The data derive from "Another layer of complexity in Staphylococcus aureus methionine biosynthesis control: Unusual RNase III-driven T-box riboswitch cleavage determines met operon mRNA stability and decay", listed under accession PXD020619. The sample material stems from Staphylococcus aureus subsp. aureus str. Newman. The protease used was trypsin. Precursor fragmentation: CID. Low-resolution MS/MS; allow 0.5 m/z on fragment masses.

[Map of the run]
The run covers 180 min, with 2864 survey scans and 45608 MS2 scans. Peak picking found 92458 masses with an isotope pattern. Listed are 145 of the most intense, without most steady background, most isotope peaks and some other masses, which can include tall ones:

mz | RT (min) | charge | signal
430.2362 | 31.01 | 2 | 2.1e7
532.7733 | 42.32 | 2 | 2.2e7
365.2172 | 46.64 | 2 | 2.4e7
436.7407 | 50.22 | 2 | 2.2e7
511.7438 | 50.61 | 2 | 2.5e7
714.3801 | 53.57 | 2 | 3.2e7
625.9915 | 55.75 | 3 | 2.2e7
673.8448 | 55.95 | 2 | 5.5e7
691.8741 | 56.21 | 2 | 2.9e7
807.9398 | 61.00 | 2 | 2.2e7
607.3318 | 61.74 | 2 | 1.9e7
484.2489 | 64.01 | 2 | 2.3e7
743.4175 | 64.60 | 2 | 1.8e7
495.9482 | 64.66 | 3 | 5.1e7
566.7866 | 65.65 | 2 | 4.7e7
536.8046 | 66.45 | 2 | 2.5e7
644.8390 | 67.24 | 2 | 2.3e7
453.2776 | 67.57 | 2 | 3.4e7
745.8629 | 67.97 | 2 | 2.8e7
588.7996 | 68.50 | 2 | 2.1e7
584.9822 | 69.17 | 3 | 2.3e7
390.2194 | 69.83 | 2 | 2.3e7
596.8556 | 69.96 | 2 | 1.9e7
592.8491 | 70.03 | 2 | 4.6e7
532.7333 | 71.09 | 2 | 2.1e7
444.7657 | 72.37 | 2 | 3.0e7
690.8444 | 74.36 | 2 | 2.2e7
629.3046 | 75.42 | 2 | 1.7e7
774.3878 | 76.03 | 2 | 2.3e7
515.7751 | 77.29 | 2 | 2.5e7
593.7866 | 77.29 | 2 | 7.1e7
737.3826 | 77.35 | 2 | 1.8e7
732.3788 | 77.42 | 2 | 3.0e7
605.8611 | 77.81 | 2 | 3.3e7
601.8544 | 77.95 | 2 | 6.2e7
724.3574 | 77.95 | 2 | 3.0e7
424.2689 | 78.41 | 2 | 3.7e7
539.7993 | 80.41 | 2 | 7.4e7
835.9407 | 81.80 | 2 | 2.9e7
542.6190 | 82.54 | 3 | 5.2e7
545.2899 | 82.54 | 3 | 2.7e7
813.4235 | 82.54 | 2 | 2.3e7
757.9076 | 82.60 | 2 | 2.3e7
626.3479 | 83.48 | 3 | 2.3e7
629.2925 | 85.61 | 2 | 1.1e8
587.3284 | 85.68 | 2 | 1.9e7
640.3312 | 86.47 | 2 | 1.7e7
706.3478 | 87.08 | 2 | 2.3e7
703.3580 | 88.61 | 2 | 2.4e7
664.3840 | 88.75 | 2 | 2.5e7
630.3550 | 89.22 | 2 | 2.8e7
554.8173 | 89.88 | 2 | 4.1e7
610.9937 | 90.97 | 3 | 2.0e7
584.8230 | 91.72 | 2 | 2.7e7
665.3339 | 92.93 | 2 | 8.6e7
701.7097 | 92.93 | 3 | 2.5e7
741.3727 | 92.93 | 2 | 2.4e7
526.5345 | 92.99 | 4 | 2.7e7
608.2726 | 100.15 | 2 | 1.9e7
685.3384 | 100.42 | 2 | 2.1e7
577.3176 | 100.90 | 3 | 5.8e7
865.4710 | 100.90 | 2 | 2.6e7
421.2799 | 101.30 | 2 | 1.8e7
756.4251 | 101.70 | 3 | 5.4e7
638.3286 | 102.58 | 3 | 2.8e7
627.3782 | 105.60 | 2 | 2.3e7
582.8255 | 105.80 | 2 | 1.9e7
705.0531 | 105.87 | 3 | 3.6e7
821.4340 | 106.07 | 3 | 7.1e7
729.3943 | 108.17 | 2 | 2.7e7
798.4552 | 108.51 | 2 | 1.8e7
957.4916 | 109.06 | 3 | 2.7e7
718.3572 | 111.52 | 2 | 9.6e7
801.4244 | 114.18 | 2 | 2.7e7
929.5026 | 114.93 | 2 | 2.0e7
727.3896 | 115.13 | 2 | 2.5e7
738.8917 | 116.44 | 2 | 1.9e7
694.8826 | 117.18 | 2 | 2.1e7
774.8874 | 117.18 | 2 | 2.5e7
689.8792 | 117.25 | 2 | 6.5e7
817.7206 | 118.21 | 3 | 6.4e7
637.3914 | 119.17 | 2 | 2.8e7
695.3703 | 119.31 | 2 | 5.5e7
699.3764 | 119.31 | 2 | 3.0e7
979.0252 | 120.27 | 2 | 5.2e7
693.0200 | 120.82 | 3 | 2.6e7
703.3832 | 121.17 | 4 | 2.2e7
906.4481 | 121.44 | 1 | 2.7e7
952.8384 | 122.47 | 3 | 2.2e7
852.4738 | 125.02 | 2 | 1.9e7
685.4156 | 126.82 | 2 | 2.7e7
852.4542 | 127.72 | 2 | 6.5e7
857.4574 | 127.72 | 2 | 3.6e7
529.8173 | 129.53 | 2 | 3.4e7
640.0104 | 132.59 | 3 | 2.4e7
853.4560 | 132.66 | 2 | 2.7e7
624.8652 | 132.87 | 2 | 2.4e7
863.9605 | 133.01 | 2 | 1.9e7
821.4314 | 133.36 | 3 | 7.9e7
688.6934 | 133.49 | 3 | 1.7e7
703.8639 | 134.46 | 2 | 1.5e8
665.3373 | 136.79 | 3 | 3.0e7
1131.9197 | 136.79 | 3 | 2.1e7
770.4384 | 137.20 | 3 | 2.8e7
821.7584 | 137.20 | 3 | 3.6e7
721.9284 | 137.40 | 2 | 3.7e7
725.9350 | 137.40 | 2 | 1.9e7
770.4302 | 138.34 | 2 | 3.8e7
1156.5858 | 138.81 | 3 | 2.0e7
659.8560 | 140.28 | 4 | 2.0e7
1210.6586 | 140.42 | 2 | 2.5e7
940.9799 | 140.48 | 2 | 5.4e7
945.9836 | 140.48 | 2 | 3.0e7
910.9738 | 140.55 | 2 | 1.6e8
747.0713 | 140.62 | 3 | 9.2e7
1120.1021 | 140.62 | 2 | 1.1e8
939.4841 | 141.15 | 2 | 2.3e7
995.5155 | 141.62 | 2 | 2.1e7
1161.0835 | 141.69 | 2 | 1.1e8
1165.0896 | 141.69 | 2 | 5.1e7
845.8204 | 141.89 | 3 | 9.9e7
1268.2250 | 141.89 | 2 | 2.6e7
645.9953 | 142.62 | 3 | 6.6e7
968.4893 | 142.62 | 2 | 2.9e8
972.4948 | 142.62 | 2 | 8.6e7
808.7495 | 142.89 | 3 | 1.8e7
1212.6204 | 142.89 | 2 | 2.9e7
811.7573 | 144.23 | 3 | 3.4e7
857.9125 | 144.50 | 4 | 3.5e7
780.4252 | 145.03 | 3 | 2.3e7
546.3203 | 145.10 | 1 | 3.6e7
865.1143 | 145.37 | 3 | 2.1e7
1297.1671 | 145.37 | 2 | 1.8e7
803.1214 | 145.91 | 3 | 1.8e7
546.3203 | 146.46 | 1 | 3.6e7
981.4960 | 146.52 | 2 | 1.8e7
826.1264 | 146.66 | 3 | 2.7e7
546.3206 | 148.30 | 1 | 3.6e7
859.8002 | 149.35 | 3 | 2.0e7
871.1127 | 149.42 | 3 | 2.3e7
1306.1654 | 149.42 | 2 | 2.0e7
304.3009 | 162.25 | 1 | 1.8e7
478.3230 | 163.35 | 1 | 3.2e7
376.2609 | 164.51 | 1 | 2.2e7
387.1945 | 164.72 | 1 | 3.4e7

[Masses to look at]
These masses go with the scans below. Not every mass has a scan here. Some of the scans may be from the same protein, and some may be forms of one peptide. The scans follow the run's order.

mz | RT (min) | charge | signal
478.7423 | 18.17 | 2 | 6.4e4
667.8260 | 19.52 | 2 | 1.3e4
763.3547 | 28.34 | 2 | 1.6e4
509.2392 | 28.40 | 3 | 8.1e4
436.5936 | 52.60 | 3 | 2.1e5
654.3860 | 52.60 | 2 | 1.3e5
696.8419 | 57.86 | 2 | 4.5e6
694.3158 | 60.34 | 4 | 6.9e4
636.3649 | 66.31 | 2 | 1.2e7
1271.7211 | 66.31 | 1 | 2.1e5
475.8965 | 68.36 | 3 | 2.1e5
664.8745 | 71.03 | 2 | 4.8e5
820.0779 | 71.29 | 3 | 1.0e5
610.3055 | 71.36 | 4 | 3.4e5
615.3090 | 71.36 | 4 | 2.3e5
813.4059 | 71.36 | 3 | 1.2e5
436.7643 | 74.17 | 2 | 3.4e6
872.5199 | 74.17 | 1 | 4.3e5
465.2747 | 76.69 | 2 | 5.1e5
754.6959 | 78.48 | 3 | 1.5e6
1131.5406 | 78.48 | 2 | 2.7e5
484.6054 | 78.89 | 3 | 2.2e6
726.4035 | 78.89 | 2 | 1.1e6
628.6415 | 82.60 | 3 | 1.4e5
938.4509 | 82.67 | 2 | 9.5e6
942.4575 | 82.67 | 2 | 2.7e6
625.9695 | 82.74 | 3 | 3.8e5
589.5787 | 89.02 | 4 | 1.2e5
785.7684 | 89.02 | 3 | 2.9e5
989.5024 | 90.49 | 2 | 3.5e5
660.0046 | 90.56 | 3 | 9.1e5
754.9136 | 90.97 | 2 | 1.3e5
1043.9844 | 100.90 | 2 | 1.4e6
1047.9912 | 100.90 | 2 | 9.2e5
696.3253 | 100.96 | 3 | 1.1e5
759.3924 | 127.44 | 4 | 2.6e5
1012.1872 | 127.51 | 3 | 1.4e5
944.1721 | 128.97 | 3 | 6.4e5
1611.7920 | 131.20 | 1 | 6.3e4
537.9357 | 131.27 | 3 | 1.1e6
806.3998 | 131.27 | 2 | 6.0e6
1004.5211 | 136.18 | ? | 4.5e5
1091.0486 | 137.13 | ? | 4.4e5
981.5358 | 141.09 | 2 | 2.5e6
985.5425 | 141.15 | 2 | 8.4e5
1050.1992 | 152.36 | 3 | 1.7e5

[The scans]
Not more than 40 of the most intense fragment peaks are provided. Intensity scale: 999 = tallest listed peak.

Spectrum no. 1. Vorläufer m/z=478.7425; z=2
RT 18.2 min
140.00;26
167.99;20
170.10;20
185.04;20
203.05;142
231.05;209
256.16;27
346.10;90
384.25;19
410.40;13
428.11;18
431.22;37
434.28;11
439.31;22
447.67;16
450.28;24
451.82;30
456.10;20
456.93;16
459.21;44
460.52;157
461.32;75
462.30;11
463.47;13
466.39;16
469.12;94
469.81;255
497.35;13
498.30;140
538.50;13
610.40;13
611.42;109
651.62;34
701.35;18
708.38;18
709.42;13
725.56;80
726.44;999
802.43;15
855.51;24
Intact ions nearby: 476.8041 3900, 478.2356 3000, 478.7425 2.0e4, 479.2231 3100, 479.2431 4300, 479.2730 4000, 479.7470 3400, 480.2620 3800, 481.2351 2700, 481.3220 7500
Peak labels:
* 256.16 = y2 +TK(+8)
* 384.25 = y3 +Q
* 498.30 = y4 +N
* 611.42 = y5 +I
* 726.44 = y6 +D
* 855.51 = y7 +E
* 231.05 = b2 +TE
* 346.10 = b3 +D
* 459.21 = b4 +I
* 701.35 = b6 +NQ
* 203.05 = a2
* 431.22 = a4
* 469.81 = precursor-H2O++
Proposed peptide: TEDINQTK(+8)
Confidence in the match: 99%

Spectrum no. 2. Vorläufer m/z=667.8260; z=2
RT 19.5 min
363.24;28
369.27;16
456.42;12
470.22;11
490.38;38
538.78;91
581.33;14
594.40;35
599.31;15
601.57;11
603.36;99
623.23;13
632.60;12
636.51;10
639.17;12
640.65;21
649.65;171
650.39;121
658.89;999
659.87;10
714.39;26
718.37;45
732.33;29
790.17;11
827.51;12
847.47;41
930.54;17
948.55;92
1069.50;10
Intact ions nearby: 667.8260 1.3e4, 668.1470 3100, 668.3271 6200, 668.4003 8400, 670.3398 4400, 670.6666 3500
Peak labels:
* 490.38 = y4
* 603.36 = y5 +I
* 718.37 = y6 +D
* 847.47 = y7 +E
* 948.55 = y8 +T
* 538.78 = y9++ +K
* 732.33 = b6
* 594.40 = y10-H2O++
* 599.31 = b5-H2O
* 714.39 = b6-H2O
* 1069.50 = b9-H2O
* 658.89 = precursor-H2O++
Proposed peptide: EEKTEDINQTK
Confidence in the match: 99%

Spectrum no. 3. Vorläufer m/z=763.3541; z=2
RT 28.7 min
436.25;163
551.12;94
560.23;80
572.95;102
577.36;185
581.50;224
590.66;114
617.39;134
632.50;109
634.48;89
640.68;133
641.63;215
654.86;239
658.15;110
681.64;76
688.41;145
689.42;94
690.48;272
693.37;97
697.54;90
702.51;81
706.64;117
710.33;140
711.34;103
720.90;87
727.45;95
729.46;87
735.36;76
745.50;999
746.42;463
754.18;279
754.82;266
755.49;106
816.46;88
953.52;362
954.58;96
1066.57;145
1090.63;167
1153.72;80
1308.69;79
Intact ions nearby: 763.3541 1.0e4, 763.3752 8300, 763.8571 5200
Peak labels:
* 436.25 = y4
* 688.41 = y6 +HD
* 816.46 = y7 +Q
* 953.52 = y8 +H
* 1066.57 = y9 +I
* 1153.72 = y10 +S
* 577.36 = y10++
* 706.64 = y12++ +EE
* 710.33 = b6
* 1090.63 = b9 +QHD
* 581.50 = b10++ +A
* 1308.69 = b11 +F
* 654.86 = b11++
* 690.48 = b12++ +A
* 697.54 = y12-H2O++
* 693.37 = b6-NH3
* 754.18 = precursor-H2O++
* 954.58 = y8 13C
Proposed peptide: NEESIHQHDAFAK
Confidence in the match: 99%

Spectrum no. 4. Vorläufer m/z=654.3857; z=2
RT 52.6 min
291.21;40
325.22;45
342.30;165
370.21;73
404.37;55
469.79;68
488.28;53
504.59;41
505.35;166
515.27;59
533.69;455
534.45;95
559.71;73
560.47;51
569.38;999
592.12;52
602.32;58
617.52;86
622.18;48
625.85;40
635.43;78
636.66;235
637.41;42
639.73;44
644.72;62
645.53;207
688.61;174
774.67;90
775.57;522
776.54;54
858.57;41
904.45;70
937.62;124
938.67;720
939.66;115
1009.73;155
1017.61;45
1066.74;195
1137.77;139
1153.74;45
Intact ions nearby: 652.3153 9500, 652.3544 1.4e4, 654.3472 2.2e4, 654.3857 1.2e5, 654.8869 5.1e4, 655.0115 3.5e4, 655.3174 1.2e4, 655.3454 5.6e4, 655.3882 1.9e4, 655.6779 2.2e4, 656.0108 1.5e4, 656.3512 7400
Peak labels:
* 291.21 = y2 +K(+8)K(+8)
* 404.37 = y3 +L
* 617.52 = y5 +NV
* 688.61 = y6 +A
* 775.57 = y7 +S
* 938.67 = y8 +Y
* 469.79 = y8++
* 1009.73 = y9 +A
* 1066.74 = y10 +G
* 533.69 = y10++
* 1137.77 = y11 +A
* 569.38 = y11++
* 370.21 = b5
* 904.45 = b10
* 1017.61 = b11 +L
* 1153.74 = b12 +K(+8)
* 515.27 = b6-H2O
* 602.32 = b7-H2O
* 342.30 = a5
* 505.35 = a6 or y9++
* 645.53 = precursor-H2O++
* 776.54 = y7 13C
* 939.66 = y8 13C
Proposed peptide: GLAGAYSANVLK(+8)K(+8)
Confidence in the match: 99%

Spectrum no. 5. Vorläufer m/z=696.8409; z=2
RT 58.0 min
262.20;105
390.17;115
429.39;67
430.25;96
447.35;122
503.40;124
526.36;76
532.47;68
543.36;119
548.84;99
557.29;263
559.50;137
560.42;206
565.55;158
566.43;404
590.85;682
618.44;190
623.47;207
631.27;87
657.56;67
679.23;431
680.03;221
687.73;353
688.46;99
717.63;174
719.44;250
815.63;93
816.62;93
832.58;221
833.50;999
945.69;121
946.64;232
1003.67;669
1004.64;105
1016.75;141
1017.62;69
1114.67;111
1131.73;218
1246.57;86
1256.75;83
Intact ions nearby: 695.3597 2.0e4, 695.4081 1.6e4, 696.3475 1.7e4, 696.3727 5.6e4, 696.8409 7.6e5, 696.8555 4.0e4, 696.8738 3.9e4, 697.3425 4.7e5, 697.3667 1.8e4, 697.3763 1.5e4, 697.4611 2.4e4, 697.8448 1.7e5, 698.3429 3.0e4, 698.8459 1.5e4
Peak labels:
* 503.40 = y5
* 618.44 = y6 +D
* 719.44 = y7 +T
* 833.50 = y8 +N
* 946.64 = y9 +I
* 1003.67 = y10 +G
* 1131.73 = y11 +Q
* 566.43 = y11++
* 623.47 = y12++ +N
* 262.20 = b2 +FN
* 390.17 = b3 +Q
* 447.35 = b4 +G
* 560.42 = b5 +I
* 1246.57 = b12
* 1114.67 = y11-NH3
* 430.25 = b4-NH3
* 543.36 = b5-NH3
* 657.56 = b6-NH3
* 532.47 = a5
* 687.73 = precursor-H2O++
* 1004.64 = y10 13C
Proposed peptide: FNQGINTDGDALK
Confidence in the match: 99%

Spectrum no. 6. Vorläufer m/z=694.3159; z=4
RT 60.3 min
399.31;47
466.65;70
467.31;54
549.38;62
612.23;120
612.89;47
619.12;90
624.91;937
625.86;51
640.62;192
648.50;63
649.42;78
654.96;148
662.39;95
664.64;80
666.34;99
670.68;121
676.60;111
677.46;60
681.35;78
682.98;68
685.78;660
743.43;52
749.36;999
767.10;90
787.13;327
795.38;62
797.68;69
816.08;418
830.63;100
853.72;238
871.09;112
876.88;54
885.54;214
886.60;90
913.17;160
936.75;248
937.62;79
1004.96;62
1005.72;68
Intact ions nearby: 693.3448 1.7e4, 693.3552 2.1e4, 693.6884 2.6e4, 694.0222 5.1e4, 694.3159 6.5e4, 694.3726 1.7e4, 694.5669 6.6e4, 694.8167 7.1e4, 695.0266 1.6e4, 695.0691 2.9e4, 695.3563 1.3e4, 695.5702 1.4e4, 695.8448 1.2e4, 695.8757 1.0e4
Peak labels:
* 666.34 = y6
* 795.38 = y7 +E
* 612.89 = y10++ +YEH
* 830.63 = y14++
* 936.75 = y16++ +PD
* 624.91 = y16+++
* 1004.96 = y17++ +H
* 670.68 = y17+++
* 749.36 = y19+++ +HV
* 787.13 = y20+++ +I
* 816.08 = y21+++ +S
* 853.72 = y22+++ +L
* 399.31 = b4-H2O
* 885.54 = b8-H2O
* 767.10 = b14-H2O++
* 913.17 = b16-H2O++
* 886.60 = b8-H2O 13C
Proposed peptide: ESLSIHVHPDNSYAYEHENGQYGK
Confidence in the match: 99%

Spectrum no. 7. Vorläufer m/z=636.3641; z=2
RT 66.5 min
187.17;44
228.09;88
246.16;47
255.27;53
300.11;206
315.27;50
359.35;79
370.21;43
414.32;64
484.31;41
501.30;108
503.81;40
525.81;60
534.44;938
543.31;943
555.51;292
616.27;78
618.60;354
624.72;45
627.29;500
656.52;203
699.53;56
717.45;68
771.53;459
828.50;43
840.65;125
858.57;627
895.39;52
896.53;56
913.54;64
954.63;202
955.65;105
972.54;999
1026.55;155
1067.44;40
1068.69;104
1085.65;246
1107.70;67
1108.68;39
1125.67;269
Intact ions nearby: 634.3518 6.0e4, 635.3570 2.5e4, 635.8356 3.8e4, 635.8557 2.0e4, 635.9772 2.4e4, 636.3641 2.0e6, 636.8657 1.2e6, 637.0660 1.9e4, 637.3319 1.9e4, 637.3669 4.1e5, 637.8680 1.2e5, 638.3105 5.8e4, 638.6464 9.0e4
Peak labels:
* 246.16 = y2 +VK
* 359.35 = y3 +I
* 555.51 = y5 +PV
* 656.52 = y6 +T
* 771.53 = y7 +D
* 858.57 = y8 +S
* 972.54 = y9 +N
* 1085.65 = y10 +I
* 543.31 = y10++
* 187.17 = b2 +SV
* 300.11 = b3 +I
* 414.32 = b4 +N
* 501.30 = b5 +S
* 616.27 = b6 +D
* 717.45 = b7 +T
* 913.54 = b9 +PV
* 1026.55 = b10 +I
* 1125.67 = b11 +V
* 228.09 = y2-H2O
* 840.65 = y8-H2O
* 954.63 = y9-H2O
* 1068.69 = y10-NH3
* 534.44 = y10-H2O++
* 484.31 = b5-NH3
* 699.53 = b7-H2O
* 895.39 = b9-H2O
* 896.53 = b9-NH3
* 1107.70 = b11-H2O
* 627.29 = precursor-H2O++
* 955.65 = y9-H2O 13C
Proposed peptide: SVINSDTPVIVK
Confidence in the match: 99%

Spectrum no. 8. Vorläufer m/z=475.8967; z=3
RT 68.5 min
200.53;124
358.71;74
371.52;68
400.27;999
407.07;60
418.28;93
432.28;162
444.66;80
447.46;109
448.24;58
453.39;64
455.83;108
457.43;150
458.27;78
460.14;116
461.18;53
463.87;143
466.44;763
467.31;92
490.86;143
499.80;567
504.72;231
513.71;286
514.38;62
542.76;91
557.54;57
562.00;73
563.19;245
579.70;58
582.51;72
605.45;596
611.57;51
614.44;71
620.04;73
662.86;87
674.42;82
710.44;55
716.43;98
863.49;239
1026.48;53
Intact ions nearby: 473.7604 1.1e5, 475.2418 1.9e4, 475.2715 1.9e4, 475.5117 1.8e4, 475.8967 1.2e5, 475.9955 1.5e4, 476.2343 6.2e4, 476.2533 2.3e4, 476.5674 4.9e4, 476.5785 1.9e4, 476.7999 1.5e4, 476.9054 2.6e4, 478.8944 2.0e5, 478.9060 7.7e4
Peak labels:
* 400.27 = y3 +PQR
* 200.53 = y3++
* 563.19 = y4 +Y
* 710.44 = y5 +F
* 605.45 = y9++
* 662.86 = y10++ +D
* 716.43 = b6
* 358.71 = b6++
* 863.49 = b7 +F
* 432.28 = b7++
* 1026.48 = b8 +Y
* 513.71 = b8++
* 504.72 = b8-H2O++
Proposed peptide: TDDRIDFYPQR
Confidence in the match: 99%

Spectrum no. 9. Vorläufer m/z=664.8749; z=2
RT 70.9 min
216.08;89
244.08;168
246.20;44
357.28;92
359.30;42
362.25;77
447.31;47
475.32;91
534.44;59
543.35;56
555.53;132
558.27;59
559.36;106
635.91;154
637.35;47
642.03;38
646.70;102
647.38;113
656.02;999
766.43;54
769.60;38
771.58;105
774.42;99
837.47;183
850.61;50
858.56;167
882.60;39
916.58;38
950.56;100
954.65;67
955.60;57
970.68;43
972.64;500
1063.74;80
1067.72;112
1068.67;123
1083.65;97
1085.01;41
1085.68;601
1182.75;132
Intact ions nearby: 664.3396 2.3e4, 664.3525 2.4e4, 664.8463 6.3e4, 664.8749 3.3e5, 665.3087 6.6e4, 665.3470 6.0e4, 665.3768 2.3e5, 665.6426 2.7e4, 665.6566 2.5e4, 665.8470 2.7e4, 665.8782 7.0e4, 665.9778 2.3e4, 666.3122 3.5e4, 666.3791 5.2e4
Relative to scan 7, the neutral mass is about 57.02 Da heavier. Recurring here: that scan's y2, y3, y5, y7, y8, y9, y10 and y10++. Shifted by that mass: that scan's b2 to 244.08, b3 to 357.28, b5 to 558.27, b7 to 774.42, b9 to 970.68.
Peak labels:
* 246.20 = y2 +VK
* 359.30 = y3 +I
* 555.53 = y5 +PV
* 771.58 = y7 +DT
* 858.56 = y8 +S
* 972.64 = y9 +N
* 1085.68 = y10 +I
* 543.35 = y10++
* 244.08 = b2 +(cam)-SV
* 357.28 = b3 +I
* 558.27 = b5 +NS
* 774.42 = b7 +DT
* 970.68 = b9 +PV
* 1083.65 = b10 +I
* 1182.75 = b11 +V
* 954.65 = y9-H2O
* 1067.72 = y10-H2O
* 1068.67 = y10-NH3
* 534.44 = y10-H2O++
* 216.08 = a2
* 656.02 = precursor-H2O++
Proposed peptide: (cam)-SVINSDTPVIVK
Confidence in the match: 55%

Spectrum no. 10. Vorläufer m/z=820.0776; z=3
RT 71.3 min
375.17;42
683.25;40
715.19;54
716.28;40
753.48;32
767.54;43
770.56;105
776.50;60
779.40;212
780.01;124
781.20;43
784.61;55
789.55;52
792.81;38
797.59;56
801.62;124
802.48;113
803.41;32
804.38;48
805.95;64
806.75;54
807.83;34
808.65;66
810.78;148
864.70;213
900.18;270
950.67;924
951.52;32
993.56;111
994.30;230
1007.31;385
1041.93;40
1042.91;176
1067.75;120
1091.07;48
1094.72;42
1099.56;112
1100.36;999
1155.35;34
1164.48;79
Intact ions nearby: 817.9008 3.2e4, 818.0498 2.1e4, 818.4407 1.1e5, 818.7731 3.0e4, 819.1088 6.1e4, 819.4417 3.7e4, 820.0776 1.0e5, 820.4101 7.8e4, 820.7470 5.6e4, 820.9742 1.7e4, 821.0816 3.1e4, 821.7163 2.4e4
Peak labels:
* 789.55 = y6
* 779.40 = y14++
* 864.70 = y16++ +VA
* 900.18 = y17++ +A
* 950.67 = y18++ +T
* 1007.31 = y19++ +I
* 1042.91 = y20++ +A
* 1100.36 = y21++ +D
* 776.50 = y22+++ +Q
* 375.17 = b3 +MQD
* 805.95 = y15-H2O++
* 1091.07 = y21-H2O++
* 770.56 = y14-H2O++ or y22-H2O+++
Proposed peptide: MQDAITAVAGASSNTNHPMLR(+10)PR(+10)
Confidence in the match: 90%

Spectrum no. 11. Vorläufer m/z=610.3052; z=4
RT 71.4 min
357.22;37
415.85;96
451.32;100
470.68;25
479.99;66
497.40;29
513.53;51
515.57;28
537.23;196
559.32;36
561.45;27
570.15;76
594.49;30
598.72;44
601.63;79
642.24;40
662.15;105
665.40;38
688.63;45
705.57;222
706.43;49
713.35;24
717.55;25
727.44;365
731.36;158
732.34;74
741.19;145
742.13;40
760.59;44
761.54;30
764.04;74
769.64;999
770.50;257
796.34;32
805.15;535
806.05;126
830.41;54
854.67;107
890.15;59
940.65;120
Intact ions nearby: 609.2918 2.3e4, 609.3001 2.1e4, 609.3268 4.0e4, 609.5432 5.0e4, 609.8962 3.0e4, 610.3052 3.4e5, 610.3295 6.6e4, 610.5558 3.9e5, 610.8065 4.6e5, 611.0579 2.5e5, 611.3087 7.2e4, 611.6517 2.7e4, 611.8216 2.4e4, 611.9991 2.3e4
Peak labels:
* 662.15 = y11++
* 705.57 = y12++ +S
* 741.19 = y13++ +A
* 805.15 = y15++ +AG
* 537.23 = y15+++
* 854.67 = y16++ +V
* 890.15 = y17++ +A
* 727.44 = y21+++
* 559.32 = b5
* 731.36 = b7 +TA
* 830.41 = b8 +V
* 415.85 = b8++
* 451.32 = b9++ +A
* 642.24 = b6-H2O
* 713.35 = b7-H2O
* 769.64 = y14++ or y6
* 940.65 = y18++ or b19-H2O++
* 732.34 = b7 13C
Proposed peptide: MQDAITAVAGASSNTNHPMLRPR
Confidence in the match: 99%

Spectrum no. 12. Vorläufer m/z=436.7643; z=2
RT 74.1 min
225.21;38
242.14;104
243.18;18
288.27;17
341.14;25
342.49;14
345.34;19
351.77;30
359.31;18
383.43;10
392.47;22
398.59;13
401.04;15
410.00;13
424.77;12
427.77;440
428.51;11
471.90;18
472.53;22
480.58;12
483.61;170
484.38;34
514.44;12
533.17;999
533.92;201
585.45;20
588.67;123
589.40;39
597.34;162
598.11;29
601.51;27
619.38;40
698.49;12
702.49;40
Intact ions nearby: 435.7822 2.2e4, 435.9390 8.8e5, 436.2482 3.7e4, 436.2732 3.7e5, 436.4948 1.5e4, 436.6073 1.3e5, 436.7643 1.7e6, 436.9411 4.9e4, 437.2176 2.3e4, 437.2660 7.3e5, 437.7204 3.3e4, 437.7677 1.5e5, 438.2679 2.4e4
Peak labels:
* 472.53 = y4
* 601.51 = y5 +E
* 702.49 = y6 +T
* 351.77 = y6++
* 427.77 = precursor-H2O++
Proposed peptide: GLTELALR
Confidence in the match: 99%

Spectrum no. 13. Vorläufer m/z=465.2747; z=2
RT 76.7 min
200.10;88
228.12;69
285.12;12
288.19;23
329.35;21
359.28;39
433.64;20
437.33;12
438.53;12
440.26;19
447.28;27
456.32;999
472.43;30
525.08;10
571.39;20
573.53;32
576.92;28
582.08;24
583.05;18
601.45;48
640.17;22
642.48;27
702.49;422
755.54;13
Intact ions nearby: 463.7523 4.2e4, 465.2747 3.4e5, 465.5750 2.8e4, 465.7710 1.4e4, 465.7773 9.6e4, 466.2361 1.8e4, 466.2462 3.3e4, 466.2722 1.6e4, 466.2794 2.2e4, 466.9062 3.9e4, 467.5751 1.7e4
Relative to scan 12, this peptide measures about 57.02 Da heavier. Shared peaks include that scan's y4, y5 and y6.
Peak labels:
* 288.19 = y2 +LR
* 359.28 = y3 +A
* 472.43 = y4 +L
* 601.45 = y5 +E
* 702.49 = y6 +T
* 228.12 = b2 +(cam)-GL
* 329.35 = b3 +T
* 571.39 = b5 +EL
* 642.48 = b6 +A
* 755.54 = b7 +L
* 440.26 = b4-H2O
* 200.10 = a2
* 456.32 = precursor-H2O++
Proposed peptide: (cam)-GLTELALR
Confidence in the match: 70%

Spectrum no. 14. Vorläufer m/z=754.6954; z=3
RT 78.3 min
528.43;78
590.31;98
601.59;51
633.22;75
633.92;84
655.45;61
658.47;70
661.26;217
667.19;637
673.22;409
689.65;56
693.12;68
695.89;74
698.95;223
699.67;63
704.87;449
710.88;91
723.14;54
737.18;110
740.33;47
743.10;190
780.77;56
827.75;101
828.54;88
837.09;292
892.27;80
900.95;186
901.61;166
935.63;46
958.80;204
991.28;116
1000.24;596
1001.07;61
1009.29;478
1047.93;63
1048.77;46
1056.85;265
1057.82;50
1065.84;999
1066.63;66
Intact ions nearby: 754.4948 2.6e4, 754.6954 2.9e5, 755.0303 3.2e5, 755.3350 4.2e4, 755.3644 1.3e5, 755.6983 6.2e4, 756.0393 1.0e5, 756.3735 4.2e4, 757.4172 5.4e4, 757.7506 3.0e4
Peak labels:
* 590.31 = y5
* 723.14 = b12++
* 837.09 = b14++ +DI
* 900.95 = b15++ +Q
* 958.80 = b16++ +D
* 1009.29 = b17++ +T
* 673.22 = b17+++
* 1065.84 = b18++ +L
* 710.88 = b18+++
* 1000.24 = b17-H2O++
* 1056.85 = b18-H2O++ or b18-NH3++
Proposed peptide: EEKTEDINQTKQDIQDTLN
Confidence in the match: 99%

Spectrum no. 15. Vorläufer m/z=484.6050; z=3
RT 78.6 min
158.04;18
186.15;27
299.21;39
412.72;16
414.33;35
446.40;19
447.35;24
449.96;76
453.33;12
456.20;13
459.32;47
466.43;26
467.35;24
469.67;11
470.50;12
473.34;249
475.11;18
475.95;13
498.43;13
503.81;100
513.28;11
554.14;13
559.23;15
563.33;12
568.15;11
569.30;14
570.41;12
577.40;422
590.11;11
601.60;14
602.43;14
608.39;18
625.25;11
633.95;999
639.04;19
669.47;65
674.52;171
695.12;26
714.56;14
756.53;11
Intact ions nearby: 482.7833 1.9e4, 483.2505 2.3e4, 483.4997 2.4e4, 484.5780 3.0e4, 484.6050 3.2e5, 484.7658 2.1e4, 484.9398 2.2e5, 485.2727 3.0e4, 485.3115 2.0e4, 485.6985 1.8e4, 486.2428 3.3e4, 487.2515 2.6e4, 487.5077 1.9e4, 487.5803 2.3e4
Peak labels:
* 414.33 = y4
* 447.35 = y8++
* 503.81 = y9++ +L
* 577.40 = y10++ +F
* 633.95 = y11++ +L
* 669.47 = y12++ +A
* 186.15 = b2 +NA
Proposed peptide: NALFLHNEVPGIK
Confidence in the match: 99%

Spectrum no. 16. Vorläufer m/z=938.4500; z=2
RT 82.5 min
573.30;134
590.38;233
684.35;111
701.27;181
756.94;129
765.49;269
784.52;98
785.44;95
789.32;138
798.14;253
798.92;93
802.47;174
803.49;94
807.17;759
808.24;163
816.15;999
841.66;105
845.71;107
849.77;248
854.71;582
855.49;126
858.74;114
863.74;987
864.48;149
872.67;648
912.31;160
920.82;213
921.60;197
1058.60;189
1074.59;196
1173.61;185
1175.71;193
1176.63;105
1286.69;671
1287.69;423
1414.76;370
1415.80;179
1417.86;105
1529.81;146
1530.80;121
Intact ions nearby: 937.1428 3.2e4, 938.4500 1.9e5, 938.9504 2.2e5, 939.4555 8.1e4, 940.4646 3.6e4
Against scan 14, the neutral mass is about 386.18 Da lighter. Shared peaks include that scan's y5. Shifted by that mass, divided by the ion's charge: scan 14's b17++ to 816.15 (b14++ here), b18++ to 872.67 (b15++ here).
Peak labels:
* 590.38 = y5
* 1074.59 = y9
* 1175.71 = y10 +T
* 1417.86 = y12 +NQ
* 573.30 = b5
* 701.27 = b6 +Q
* 802.47 = b7 +T
* 1058.60 = b9 +KQ
* 1173.61 = b10 +D
* 1286.69 = b11 +I
* 1414.76 = b12 +Q
* 1529.81 = b13 +D
* 816.15 = b14++ +T
* 872.67 = b15++ +L
* 684.35 = b6-NH3
* 784.52 = b7-H2O
* 803.49 = b7 13C
* 1176.63 = y10 13C
* 1287.69 = b11 13C
* 1415.80 = b12 13C
Proposed peptide: TEDINQTKQDIQDTLN
Confidence in the match: 99%

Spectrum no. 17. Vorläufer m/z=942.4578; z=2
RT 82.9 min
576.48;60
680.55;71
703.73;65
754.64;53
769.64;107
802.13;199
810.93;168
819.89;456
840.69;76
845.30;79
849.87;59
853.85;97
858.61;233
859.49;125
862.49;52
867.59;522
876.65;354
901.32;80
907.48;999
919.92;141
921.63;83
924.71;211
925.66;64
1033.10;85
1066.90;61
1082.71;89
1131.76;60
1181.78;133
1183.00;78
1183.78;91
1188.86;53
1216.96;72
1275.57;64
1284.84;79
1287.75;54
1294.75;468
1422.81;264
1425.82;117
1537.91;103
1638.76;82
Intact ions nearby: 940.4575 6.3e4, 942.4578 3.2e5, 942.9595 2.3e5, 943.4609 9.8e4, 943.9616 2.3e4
Relative to scan 16, this peptide measures about 8.02 Da heavier. Shifted by that mass, divided by the ion's charge: that scan's b10 to 1181.78, b11 to 1294.75, b12 to 1422.81, b13 to 1537.91, b14++ to 819.89.
Peak labels:
* 1082.71 = y9
* 1183.78 = y10 +T
* 1425.82 = y12 +NQ
* 1181.78 = b10
* 1294.75 = b11 +I
* 1422.81 = b12 +Q
* 1537.91 = b13 +D
* 769.64 = b13++
* 1638.76 = b14 +T
* 819.89 = b14++
* 876.65 = b15++ +L
* 921.63 = b8-NH3
* 867.59 = b15-H2O++
Proposed peptide: TEDINQTK(+8)QDIQDTLN
Confidence in the match: 99%

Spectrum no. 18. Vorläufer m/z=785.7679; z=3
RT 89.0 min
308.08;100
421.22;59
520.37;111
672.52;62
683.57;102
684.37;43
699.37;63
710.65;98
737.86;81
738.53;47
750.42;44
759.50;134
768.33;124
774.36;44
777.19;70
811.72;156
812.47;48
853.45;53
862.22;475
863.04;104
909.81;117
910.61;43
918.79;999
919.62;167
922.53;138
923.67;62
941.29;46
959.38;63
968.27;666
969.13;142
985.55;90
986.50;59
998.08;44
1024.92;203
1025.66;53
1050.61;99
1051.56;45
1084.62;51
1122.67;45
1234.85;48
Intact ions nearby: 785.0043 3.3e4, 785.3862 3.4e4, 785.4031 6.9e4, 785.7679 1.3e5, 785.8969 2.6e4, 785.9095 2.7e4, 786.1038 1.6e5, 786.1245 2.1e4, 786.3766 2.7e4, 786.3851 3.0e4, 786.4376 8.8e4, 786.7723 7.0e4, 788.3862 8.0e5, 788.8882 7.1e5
Peak labels:
* 672.52 = y6
* 759.50 = y7 +S
* 922.53 = y8 +Y
* 1050.61 = y10 +GA
* 710.65 = y14++
* 768.33 = y15++ +D
* 811.72 = y16++ +S
* 862.22 = y17++ +T
* 918.79 = y18++ +I
* 968.27 = y19++ +V
* 1024.92 = y20++ +L
* 683.57 = y20+++
* 737.86 = y21+++ +Y
* 308.08 = b3 +SGY
* 421.22 = b4 +L
* 520.37 = b5 +V
* 923.67 = y8 13C
* 1051.56 = y10 13C
Proposed peptide: SGYLVITSDKGLAGAYSANVLKK
Confidence in the match: 99%

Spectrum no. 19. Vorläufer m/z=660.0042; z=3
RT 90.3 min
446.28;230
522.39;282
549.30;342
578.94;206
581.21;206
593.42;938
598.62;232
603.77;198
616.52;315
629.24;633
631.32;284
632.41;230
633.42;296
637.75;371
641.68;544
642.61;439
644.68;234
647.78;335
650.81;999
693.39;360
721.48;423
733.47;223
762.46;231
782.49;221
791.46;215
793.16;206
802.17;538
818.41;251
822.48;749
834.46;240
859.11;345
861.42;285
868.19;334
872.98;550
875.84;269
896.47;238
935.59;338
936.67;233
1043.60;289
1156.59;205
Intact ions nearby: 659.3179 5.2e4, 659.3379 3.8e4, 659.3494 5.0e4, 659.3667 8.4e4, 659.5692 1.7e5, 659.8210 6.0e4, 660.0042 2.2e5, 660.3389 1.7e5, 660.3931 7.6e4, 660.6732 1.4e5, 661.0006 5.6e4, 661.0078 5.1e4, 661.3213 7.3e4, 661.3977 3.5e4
Peak labels:
* 593.42 = y5
* 721.48 = y6 +Q
* 822.48 = y7 +T
* 935.59 = y8 +I
* 733.47 = b7
* 896.47 = b8 +Y
* 1043.60 = b9 +F
* 522.39 = b9++
* 1156.59 = b10 +I
* 578.94 = b10++
* 629.24 = b11++ +T
* 693.39 = b12++ +Q
* 791.46 = b14++ +PV
* 872.98 = b15++ +Y
* 782.49 = b14-H2O++
* 936.67 = y8 13C
Proposed peptide: KIESGMSYFITQPVYSK
Confidence in the match: 99%

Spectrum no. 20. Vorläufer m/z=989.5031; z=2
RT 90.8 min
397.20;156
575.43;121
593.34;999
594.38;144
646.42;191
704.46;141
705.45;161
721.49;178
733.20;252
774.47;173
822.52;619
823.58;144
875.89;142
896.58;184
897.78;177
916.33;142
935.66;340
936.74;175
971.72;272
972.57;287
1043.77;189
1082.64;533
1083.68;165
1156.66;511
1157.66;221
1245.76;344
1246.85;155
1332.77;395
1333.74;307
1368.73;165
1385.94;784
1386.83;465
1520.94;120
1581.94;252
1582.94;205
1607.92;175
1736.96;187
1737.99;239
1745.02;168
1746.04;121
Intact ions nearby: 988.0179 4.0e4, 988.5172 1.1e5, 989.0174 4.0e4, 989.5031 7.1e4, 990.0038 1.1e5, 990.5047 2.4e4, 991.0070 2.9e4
Same neutral mass as scan 19, in a different charge state. Shared peaks include scan 19's b8, b10, y5, y6, y7 and y8.
Peak labels:
* 397.20 = y3 +YSK
* 593.34 = y5 +PV
* 721.49 = y6 +Q
* 822.52 = y7 +T
* 935.66 = y8 +I
* 1082.64 = y9 +F
* 1245.76 = y10 +Y
* 1332.77 = y11 +S
* 1520.94 = y13 +GM
* 1607.92 = y14 +S
* 1736.96 = y15 +E
* 646.42 = b6
* 896.58 = b8 +SY
* 1156.66 = b10 +FI
* 1385.94 = b12 +TQ
* 1581.94 = b14 +PV
* 1745.02 = b15 +Y
* 575.43 = y5-H2O
* 704.46 = y6-NH3
* 1368.73 = b12-NH3
* 705.45 = a7
* 594.38 = y5 13C
* 823.58 = y7 13C
* 936.74 = y8 13C
* 1083.68 = y9 13C
* 1157.66 = b10 13C
* 1246.85 = y10 13C
* 1333.74 = y11 13C
* 1386.83 = b12 13C
* 1582.94 = b14 13C
* 1737.99 = y15 13C
* 1746.04 = b15 13C
Proposed peptide: KIESGMSYFITQPVYSK
Confidence in the match: 99%

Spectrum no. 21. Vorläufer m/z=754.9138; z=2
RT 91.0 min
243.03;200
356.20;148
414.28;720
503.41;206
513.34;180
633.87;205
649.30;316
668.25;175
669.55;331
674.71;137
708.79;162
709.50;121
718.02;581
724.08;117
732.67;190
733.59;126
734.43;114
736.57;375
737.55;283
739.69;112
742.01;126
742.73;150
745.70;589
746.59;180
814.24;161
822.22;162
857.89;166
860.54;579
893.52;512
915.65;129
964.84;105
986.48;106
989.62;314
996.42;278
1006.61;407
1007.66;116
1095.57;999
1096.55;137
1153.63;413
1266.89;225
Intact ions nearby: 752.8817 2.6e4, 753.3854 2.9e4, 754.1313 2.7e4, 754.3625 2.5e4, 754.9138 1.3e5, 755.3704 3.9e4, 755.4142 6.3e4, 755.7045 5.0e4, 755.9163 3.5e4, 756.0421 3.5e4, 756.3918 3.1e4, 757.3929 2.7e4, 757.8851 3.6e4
Relative to scan 15, this peptide measures about 57.02 Da heavier. The peaks in common include scan 15's y4, y11++ and y12++. Shifted by that mass: that scan's b2 to 243.03.
Peak labels:
* 414.28 = y4
* 513.34 = y5 +V
* 893.52 = y8 +HNE
* 1006.61 = y9 +L
* 1153.63 = y10 +F
* 1266.89 = y11 +L
* 633.87 = y11++
* 669.55 = y12++ +A
* 243.03 = b2 +(cam)-NA
* 356.20 = b3 +L
* 503.41 = b4 +F
* 996.42 = b8
* 1095.57 = b9 +V
* 745.70 = precursor-H2O++
* 1007.66 = y9 13C
* 1096.55 = b9 13C
Proposed peptide: (cam)-NALFLHNEVPGIK
Confidence in the match: 85%

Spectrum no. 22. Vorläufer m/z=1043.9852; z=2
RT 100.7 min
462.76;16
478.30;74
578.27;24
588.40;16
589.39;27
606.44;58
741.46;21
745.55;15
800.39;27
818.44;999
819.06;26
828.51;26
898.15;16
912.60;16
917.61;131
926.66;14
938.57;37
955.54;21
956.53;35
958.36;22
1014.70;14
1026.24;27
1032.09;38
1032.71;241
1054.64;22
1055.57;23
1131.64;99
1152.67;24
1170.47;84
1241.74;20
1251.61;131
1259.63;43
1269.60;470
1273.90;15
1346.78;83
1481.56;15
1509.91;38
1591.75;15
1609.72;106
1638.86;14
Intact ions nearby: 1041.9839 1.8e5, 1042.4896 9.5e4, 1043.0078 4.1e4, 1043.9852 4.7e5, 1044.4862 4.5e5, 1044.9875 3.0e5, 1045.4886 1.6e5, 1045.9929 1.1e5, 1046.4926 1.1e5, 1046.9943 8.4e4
Peak labels:
* 478.30 = y4
* 606.44 = y5 +Q
* 818.44 = y7 +PD
* 917.61 = y8 +V
* 1032.71 = y9 +D
* 1131.64 = y10 +V
* 1259.63 = y11 +Q
* 1346.78 = y12 +S
* 1509.91 = y13 +Y
* 578.27 = b5
* 741.46 = b6 +Y
* 828.51 = b7 +S
* 956.53 = b8 +Q
* 1055.57 = b9 +V
* 1170.47 = b10 +D
* 1269.60 = b11 +V
* 1609.72 = b14 +PDQ
* 589.39 = y5-NH3
* 938.57 = b8-H2O
* 1152.67 = b10-H2O
* 1251.61 = b11-H2O
* 1591.75 = b14-H2O
Proposed peptide: GYDIEYSQVDVPDQPSFK
Confidence in the match: 99%

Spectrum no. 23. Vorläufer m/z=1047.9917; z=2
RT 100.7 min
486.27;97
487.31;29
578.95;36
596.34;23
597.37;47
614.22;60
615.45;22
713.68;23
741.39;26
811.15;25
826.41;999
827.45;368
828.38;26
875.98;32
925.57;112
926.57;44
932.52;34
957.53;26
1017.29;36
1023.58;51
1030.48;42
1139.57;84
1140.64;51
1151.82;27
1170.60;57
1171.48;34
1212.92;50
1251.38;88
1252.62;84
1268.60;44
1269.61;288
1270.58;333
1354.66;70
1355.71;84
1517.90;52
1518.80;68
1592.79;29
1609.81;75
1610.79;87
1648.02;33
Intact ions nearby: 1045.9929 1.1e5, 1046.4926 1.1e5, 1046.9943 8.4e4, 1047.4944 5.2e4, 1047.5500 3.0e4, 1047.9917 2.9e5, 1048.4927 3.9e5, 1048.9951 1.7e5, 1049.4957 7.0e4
Against scan 22, the neutral mass is about 8.01 Da heavier. Shared peaks include that scan's b6, b7, b10, b11 and b14. Moved by the same mass: scan 22's y4 to 486.27, y5 to 614.22, y7 to 826.41, y8 to 925.57, y10 to 1139.57.
Peak labels:
* 486.27 = y4
* 614.22 = y5 +Q
* 826.41 = y7 +PD
* 925.57 = y8 +V
* 1139.57 = y10 +VD
* 1354.66 = y12 +SQ
* 741.39 = b6
* 828.38 = b7 +S
* 1170.60 = b10 +QVD
* 1269.61 = b11 +V
* 1609.81 = b14 +PDQ
* 596.34 = y5-H2O
* 597.37 = y5-NH3
* 1023.58 = y9-NH3
* 1592.79 = b14-NH3
* 487.31 = y4 13C
* 827.45 = y7 13C
* 926.57 = y8 13C
* 1140.64 = y10 13C
* 1171.48 = b10 13C
* 1610.79 = b14 13C
Proposed peptide: GYDIEYSQVDVPDQPSFK(+8)
Confidence in the match: 90%

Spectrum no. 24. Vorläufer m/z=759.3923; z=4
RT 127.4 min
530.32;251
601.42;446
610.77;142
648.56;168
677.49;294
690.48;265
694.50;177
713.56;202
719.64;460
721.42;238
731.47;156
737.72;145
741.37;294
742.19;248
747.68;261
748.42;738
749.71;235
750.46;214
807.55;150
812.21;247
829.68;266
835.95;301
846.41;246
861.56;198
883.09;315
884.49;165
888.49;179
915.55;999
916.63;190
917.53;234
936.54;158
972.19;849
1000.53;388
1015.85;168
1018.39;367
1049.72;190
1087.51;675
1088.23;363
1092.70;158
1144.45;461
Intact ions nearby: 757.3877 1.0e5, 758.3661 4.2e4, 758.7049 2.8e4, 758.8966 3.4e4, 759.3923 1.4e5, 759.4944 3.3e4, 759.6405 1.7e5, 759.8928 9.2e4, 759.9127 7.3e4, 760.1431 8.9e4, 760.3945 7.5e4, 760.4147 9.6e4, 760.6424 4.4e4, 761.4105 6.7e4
Peak labels:
* 530.32 = y4
* 601.42 = y5 +A
* 748.42 = y6 +F
* 861.56 = y7 +I
* 1092.70 = y10 +SSG
* 737.72 = b13++
* 915.55 = b16++ +INE
* 972.19 = b17++ +I
* 1015.85 = b18++ +S
* 677.49 = b18+++
* 1087.51 = b20++ +SG
* 1144.45 = b21++ +I
* 835.95 = b23+++ +FA
* 731.47 = y6-NH3
Proposed peptide: IVEEK(+8)DATQAEK(+8)DINEISSGIFAFNNK(+8)
Confidence in the match: 90%

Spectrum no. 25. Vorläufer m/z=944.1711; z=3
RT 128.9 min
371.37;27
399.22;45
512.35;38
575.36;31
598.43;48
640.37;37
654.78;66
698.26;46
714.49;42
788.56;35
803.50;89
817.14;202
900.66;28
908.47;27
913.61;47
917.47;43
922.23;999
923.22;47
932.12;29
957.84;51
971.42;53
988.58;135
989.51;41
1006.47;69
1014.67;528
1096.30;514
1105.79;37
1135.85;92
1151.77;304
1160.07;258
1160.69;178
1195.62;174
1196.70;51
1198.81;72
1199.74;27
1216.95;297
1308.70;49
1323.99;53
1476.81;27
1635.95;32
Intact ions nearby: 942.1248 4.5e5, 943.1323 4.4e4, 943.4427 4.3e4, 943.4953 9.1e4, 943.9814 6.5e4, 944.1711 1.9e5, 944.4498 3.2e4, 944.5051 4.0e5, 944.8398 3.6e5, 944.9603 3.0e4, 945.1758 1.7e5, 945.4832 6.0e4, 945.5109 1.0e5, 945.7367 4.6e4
Peak labels:
* 1195.62 = y10
* 598.43 = y10++
* 1308.70 = y11 +L
* 817.14 = y14++ +PNI
* 922.23 = y16++ +PL
* 957.84 = y17++ +A
* 1014.67 = y18++ +N
* 1160.07 = y20++ +QY
* 1216.95 = y21++ +I
* 1323.99 = y23++ +DV
* 399.22 = b4
* 512.35 = b5 +I
* 803.50 = b7 +QY
* 917.47 = b8 +N
* 988.58 = b9 +A
* 1198.81 = b11 +PL
* 1635.95 = b15
* 1096.30 = y19++ or b20++
* 989.51 = b9 13C
* 1196.70 = y10 13C
* 1199.74 = b11 13C
Proposed peptide: ALDVIQYNAPLPNILPESEIIENHK
Confidence in the match: 90%

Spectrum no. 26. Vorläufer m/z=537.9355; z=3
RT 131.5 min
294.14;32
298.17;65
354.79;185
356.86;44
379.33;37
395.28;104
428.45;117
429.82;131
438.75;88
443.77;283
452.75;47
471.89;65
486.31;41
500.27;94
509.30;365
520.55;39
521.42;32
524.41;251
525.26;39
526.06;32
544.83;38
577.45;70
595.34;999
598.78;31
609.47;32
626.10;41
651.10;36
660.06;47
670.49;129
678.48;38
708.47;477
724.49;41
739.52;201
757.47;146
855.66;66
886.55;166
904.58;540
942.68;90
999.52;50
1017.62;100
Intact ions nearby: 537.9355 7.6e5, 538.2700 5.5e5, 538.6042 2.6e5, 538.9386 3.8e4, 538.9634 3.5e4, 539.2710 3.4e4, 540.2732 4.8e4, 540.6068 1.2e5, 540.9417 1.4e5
Peak labels:
* 294.14 = y2 +FK
* 395.28 = y3 +T
* 524.41 = y4 +E
* 595.34 = y5 +A
* 708.47 = y6 +L
* 354.79 = y6++
* 855.66 = y7 +F
* 428.45 = y7++
* 942.68 = y8 +S
* 471.89 = y8++
* 670.49 = b6
* 757.47 = b7 +S
* 379.33 = b7++
* 904.58 = b8 +F
* 452.75 = b8++
* 1017.62 = b9 +L
* 509.30 = b9++
* 544.83 = b10++ +A
* 609.47 = b11++ +E
* 660.06 = b12++ +T
* 739.52 = b7-H2O
* 886.55 = b8-H2O
* 443.77 = b8-H2O++
* 999.52 = b9-H2O
* 500.27 = b9-H2O++
* 651.10 = b12-H2O++
* 724.49 = b13-H2O++
* 525.26 = y4 13C
Proposed peptide: SPEQVESFLAETFK
Confidence in the match: 99%

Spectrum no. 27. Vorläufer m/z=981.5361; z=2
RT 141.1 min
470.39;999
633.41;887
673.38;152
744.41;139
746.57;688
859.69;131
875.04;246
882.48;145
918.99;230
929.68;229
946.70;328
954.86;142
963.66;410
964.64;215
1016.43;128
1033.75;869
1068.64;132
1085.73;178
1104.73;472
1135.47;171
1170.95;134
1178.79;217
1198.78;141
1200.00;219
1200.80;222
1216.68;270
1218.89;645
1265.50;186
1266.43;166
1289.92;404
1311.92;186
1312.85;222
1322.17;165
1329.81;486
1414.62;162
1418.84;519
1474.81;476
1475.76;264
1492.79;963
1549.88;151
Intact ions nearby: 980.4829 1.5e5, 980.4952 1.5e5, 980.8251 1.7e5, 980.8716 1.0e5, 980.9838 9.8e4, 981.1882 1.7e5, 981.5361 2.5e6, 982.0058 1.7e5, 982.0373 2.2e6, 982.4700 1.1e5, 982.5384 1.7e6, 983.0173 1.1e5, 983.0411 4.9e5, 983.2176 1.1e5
Peak labels:
* 470.39 = y4
* 633.41 = y5 +Y
* 746.57 = y6 +L
* 859.69 = y7 +I
* 946.70 = y8 +S
* 1033.75 = y9 +S
* 1104.73 = y10 +A
* 1218.89 = y11 +N
* 1289.92 = y12 +A
* 1418.84 = y13 +E
* 1549.88 = y14 +M
* 673.38 = b6
* 744.41 = b7 +A
* 1016.43 = b10 +NAS
* 1216.68 = b12 +SI
* 1329.81 = b13 +L
* 1492.79 = b14 +Y
* 1200.80 = y11-H2O
* 1474.81 = b14-H2O
* 929.68 = y8-NH3 or b9
Proposed peptide: ILDAMEANASSILYPILK
Confidence in the match: 99%

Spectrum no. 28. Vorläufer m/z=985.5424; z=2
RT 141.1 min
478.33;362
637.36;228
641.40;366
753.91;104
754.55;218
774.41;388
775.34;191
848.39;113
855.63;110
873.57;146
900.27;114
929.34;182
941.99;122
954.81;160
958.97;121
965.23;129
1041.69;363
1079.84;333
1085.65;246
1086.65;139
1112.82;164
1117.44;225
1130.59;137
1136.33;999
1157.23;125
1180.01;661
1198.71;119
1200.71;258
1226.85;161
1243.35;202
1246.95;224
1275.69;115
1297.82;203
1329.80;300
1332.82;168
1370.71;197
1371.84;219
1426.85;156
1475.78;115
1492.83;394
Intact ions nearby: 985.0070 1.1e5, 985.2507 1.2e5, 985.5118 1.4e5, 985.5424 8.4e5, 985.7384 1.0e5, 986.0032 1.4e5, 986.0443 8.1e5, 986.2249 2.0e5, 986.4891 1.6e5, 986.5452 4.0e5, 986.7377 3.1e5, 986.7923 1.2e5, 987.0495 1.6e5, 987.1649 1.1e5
Relative to scan 27, this peptide measures about 8.01 Da heavier. The peaks in common include scan 27's b13 and b14. Shifted by that mass: scan 27's y4 to 478.33, y5 to 641.40, y6 to 754.55, y8 to 954.81, y9 to 1041.69.
Peak labels:
* 478.33 = y4
* 641.40 = y5 +Y
* 754.55 = y6 +L
* 954.81 = y8 +SI
* 1041.69 = y9 +S
* 1112.82 = y10 +A
* 1226.85 = y11 +N
* 1297.82 = y12 +A
* 1426.85 = y13 +E
* 1329.80 = b13
* 1492.83 = b14 +Y
* 1085.65 = b11-H2O
* 1198.71 = b12-H2O
* 1475.78 = b14-NH3
* 929.34 = b9 or y17++
* 1086.65 = b11-H2O 13C
Proposed peptide: ILDAMEANASSILYPILK(+8)
Confidence in the match: 99%

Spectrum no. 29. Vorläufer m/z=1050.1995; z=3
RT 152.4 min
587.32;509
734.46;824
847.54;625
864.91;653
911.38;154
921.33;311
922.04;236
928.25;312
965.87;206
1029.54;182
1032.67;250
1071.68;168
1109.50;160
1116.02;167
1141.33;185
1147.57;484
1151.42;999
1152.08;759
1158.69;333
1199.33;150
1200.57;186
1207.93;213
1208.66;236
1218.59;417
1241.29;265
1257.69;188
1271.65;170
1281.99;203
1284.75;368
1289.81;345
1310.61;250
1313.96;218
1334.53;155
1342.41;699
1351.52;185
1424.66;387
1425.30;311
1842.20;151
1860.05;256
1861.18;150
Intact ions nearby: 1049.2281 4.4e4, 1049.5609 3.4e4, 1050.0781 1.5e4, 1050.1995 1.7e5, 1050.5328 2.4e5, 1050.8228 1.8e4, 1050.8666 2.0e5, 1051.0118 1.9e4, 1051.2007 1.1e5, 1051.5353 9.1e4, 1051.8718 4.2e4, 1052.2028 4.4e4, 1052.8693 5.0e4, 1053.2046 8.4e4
Peak labels: -
Proposed peptide: none found

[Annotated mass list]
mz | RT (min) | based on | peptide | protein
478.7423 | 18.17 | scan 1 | TEDINQTK(+8) | Uncharacterized protein (A0A380EGC0)
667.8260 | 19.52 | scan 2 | EEKTEDINQTK | Uncharacterized protein (A0A380EGC0)
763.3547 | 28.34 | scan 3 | NEESIHQHDAFAK | folE2
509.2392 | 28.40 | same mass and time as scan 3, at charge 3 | NEESIHQHDAFAK | folE2
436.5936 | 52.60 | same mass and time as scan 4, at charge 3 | GLAGAYSANVLK(+8)K(+8) | atpG
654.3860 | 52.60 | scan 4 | GLAGAYSANVLK(+8)K(+8) | atpG
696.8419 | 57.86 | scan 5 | FNQGINTDGDALK | metH
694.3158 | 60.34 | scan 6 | ESLSIHVHPDNSYAYEHENGQYGK | manA1
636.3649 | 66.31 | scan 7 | SVINSDTPVIVK | Uncharacterized protein (A0A0H3K7P7)
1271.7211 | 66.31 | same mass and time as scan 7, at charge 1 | SVINSDTPVIVK | Uncharacterized protein (A0A0H3K7P7)
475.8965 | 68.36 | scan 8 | TDDRIDFYPQR | valS
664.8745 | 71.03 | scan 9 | (cam)-SVINSDTPVIVK (uncertain) | Uncharacterized protein (A0A0H3K7P7), if the peptide is right
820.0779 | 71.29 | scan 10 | MQDAITAVAGASSNTNHPMLR(+10)PR(+10) | atpG
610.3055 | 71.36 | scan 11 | MQDAITAVAGASSNTNHPMLRPR | atpG
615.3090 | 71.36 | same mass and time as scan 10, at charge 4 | MQDAITAVAGASSNTNHPMLR(+10)PR(+10) | atpG
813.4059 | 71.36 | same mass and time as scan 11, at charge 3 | MQDAITAVAGASSNTNHPMLRPR | atpG
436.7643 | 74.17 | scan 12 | GLTELALR | metH
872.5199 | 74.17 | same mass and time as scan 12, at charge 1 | GLTELALR | metH
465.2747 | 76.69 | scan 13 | (cam)-GLTELALR (uncertain) | metH, if the peptide is right
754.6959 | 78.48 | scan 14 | EEKTEDINQTKQDIQDTLN | Uncharacterized protein (A0A380EGC0)
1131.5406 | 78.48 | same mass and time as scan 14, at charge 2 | EEKTEDINQTKQDIQDTLN | Uncharacterized protein (A0A380EGC0)
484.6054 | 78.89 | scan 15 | NALFLHNEVPGIK | metH
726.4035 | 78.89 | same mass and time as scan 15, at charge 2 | NALFLHNEVPGIK | metH
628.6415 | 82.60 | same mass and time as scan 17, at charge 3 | TEDINQTK(+8)QDIQDTLN | Uncharacterized protein (A0A380EGC0)
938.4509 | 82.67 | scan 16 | TEDINQTKQDIQDTLN | Uncharacterized protein (A0A380EGC0)
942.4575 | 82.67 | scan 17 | TEDINQTK(+8)QDIQDTLN | Uncharacterized protein (A0A380EGC0)
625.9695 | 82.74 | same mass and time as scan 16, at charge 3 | TEDINQTKQDIQDTLN | Uncharacterized protein (A0A380EGC0)
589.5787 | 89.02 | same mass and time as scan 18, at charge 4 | SGYLVITSDKGLAGAYSANVLKK | atpG
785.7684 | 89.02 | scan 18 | SGYLVITSDKGLAGAYSANVLKK | atpG
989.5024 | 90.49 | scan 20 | KIESGMSYFITQPVYSK | metH
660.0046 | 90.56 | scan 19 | KIESGMSYFITQPVYSK | metH
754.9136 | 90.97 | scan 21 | (cam)-NALFLHNEVPGIK | metH
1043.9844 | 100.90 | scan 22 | GYDIEYSQVDVPDQPSFK | atpG
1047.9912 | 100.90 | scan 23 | GYDIEYSQVDVPDQPSFK(+8) | atpG
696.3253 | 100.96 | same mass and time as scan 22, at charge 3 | GYDIEYSQVDVPDQPSFK | atpG
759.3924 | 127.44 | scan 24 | IVEEK(+8)DATQAEK(+8)DINEISSGIFAFNNK(+8) | glmU
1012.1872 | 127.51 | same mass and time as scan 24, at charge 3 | IVEEK(+8)DATQAEK(+8)DINEISSGIFAFNNK(+8) | glmU
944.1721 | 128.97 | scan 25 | ALDVIQYNAPLPNILPESEIIENHK | manA1
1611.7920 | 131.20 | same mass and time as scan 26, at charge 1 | SPEQVESFLAETFK | Uncharacterized protein (A0A0H3K7P7)
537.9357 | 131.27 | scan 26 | SPEQVESFLAETFK | Uncharacterized protein (A0A0H3K7P7)
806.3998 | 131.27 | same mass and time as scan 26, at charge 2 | SPEQVESFLAETFK | Uncharacterized protein (A0A0H3K7P7)
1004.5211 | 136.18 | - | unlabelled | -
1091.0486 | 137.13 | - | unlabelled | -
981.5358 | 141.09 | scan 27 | ILDAMEANASSILYPILK | folE2
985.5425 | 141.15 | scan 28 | ILDAMEANASSILYPILK(+8) | folE2
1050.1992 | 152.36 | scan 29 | unlabelled | -

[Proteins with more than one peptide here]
- Scans 1, 2, 14, 16 and 17: 4 peptides of Uncharacterized protein (NCTC10702_01634, A0A380EGC0). These scans cover residues 26-44 of its 44 residues.
- Scans 3, 27 and 28: 2 peptides of GTP cyclohydrolase FolE2 (folE2, A6QEL9). These scans cover residues 214-231 and 275-287 of its 292 residues.
- Scans 4, 10, 11, 18, 22 and 23: 4 peptides of ATP synthase gamma chain (atpG, A6QIU8). These scans cover residues 49-71, 76-98 and 130-147 of its 288 residues.
- Scans 5, 12, 15, 19, 20 and 21: 4 peptides of 5-methyltetrahydrofolate-homocysteine methyltransferase (metH, A0A0H3KAS5). These scans cover residues 437-457, 485-501 and 530-542 of its 613 residues. Scan 13 may belong here too.
- Scans 6 and 25: 2 peptides of Mannose-6-phosphate isomerase (manA1, A0A0H3K9U0). These scans cover residues 87-110 and 210-234 of its 312 residues.
- Scans 7 and 26: 2 peptides of Uncharacterized protein (NWMN_0774, A0A0H3K7P7). These scans cover residues 12-23 and 93-106 of its 106 residues. Scan 9 may belong here too.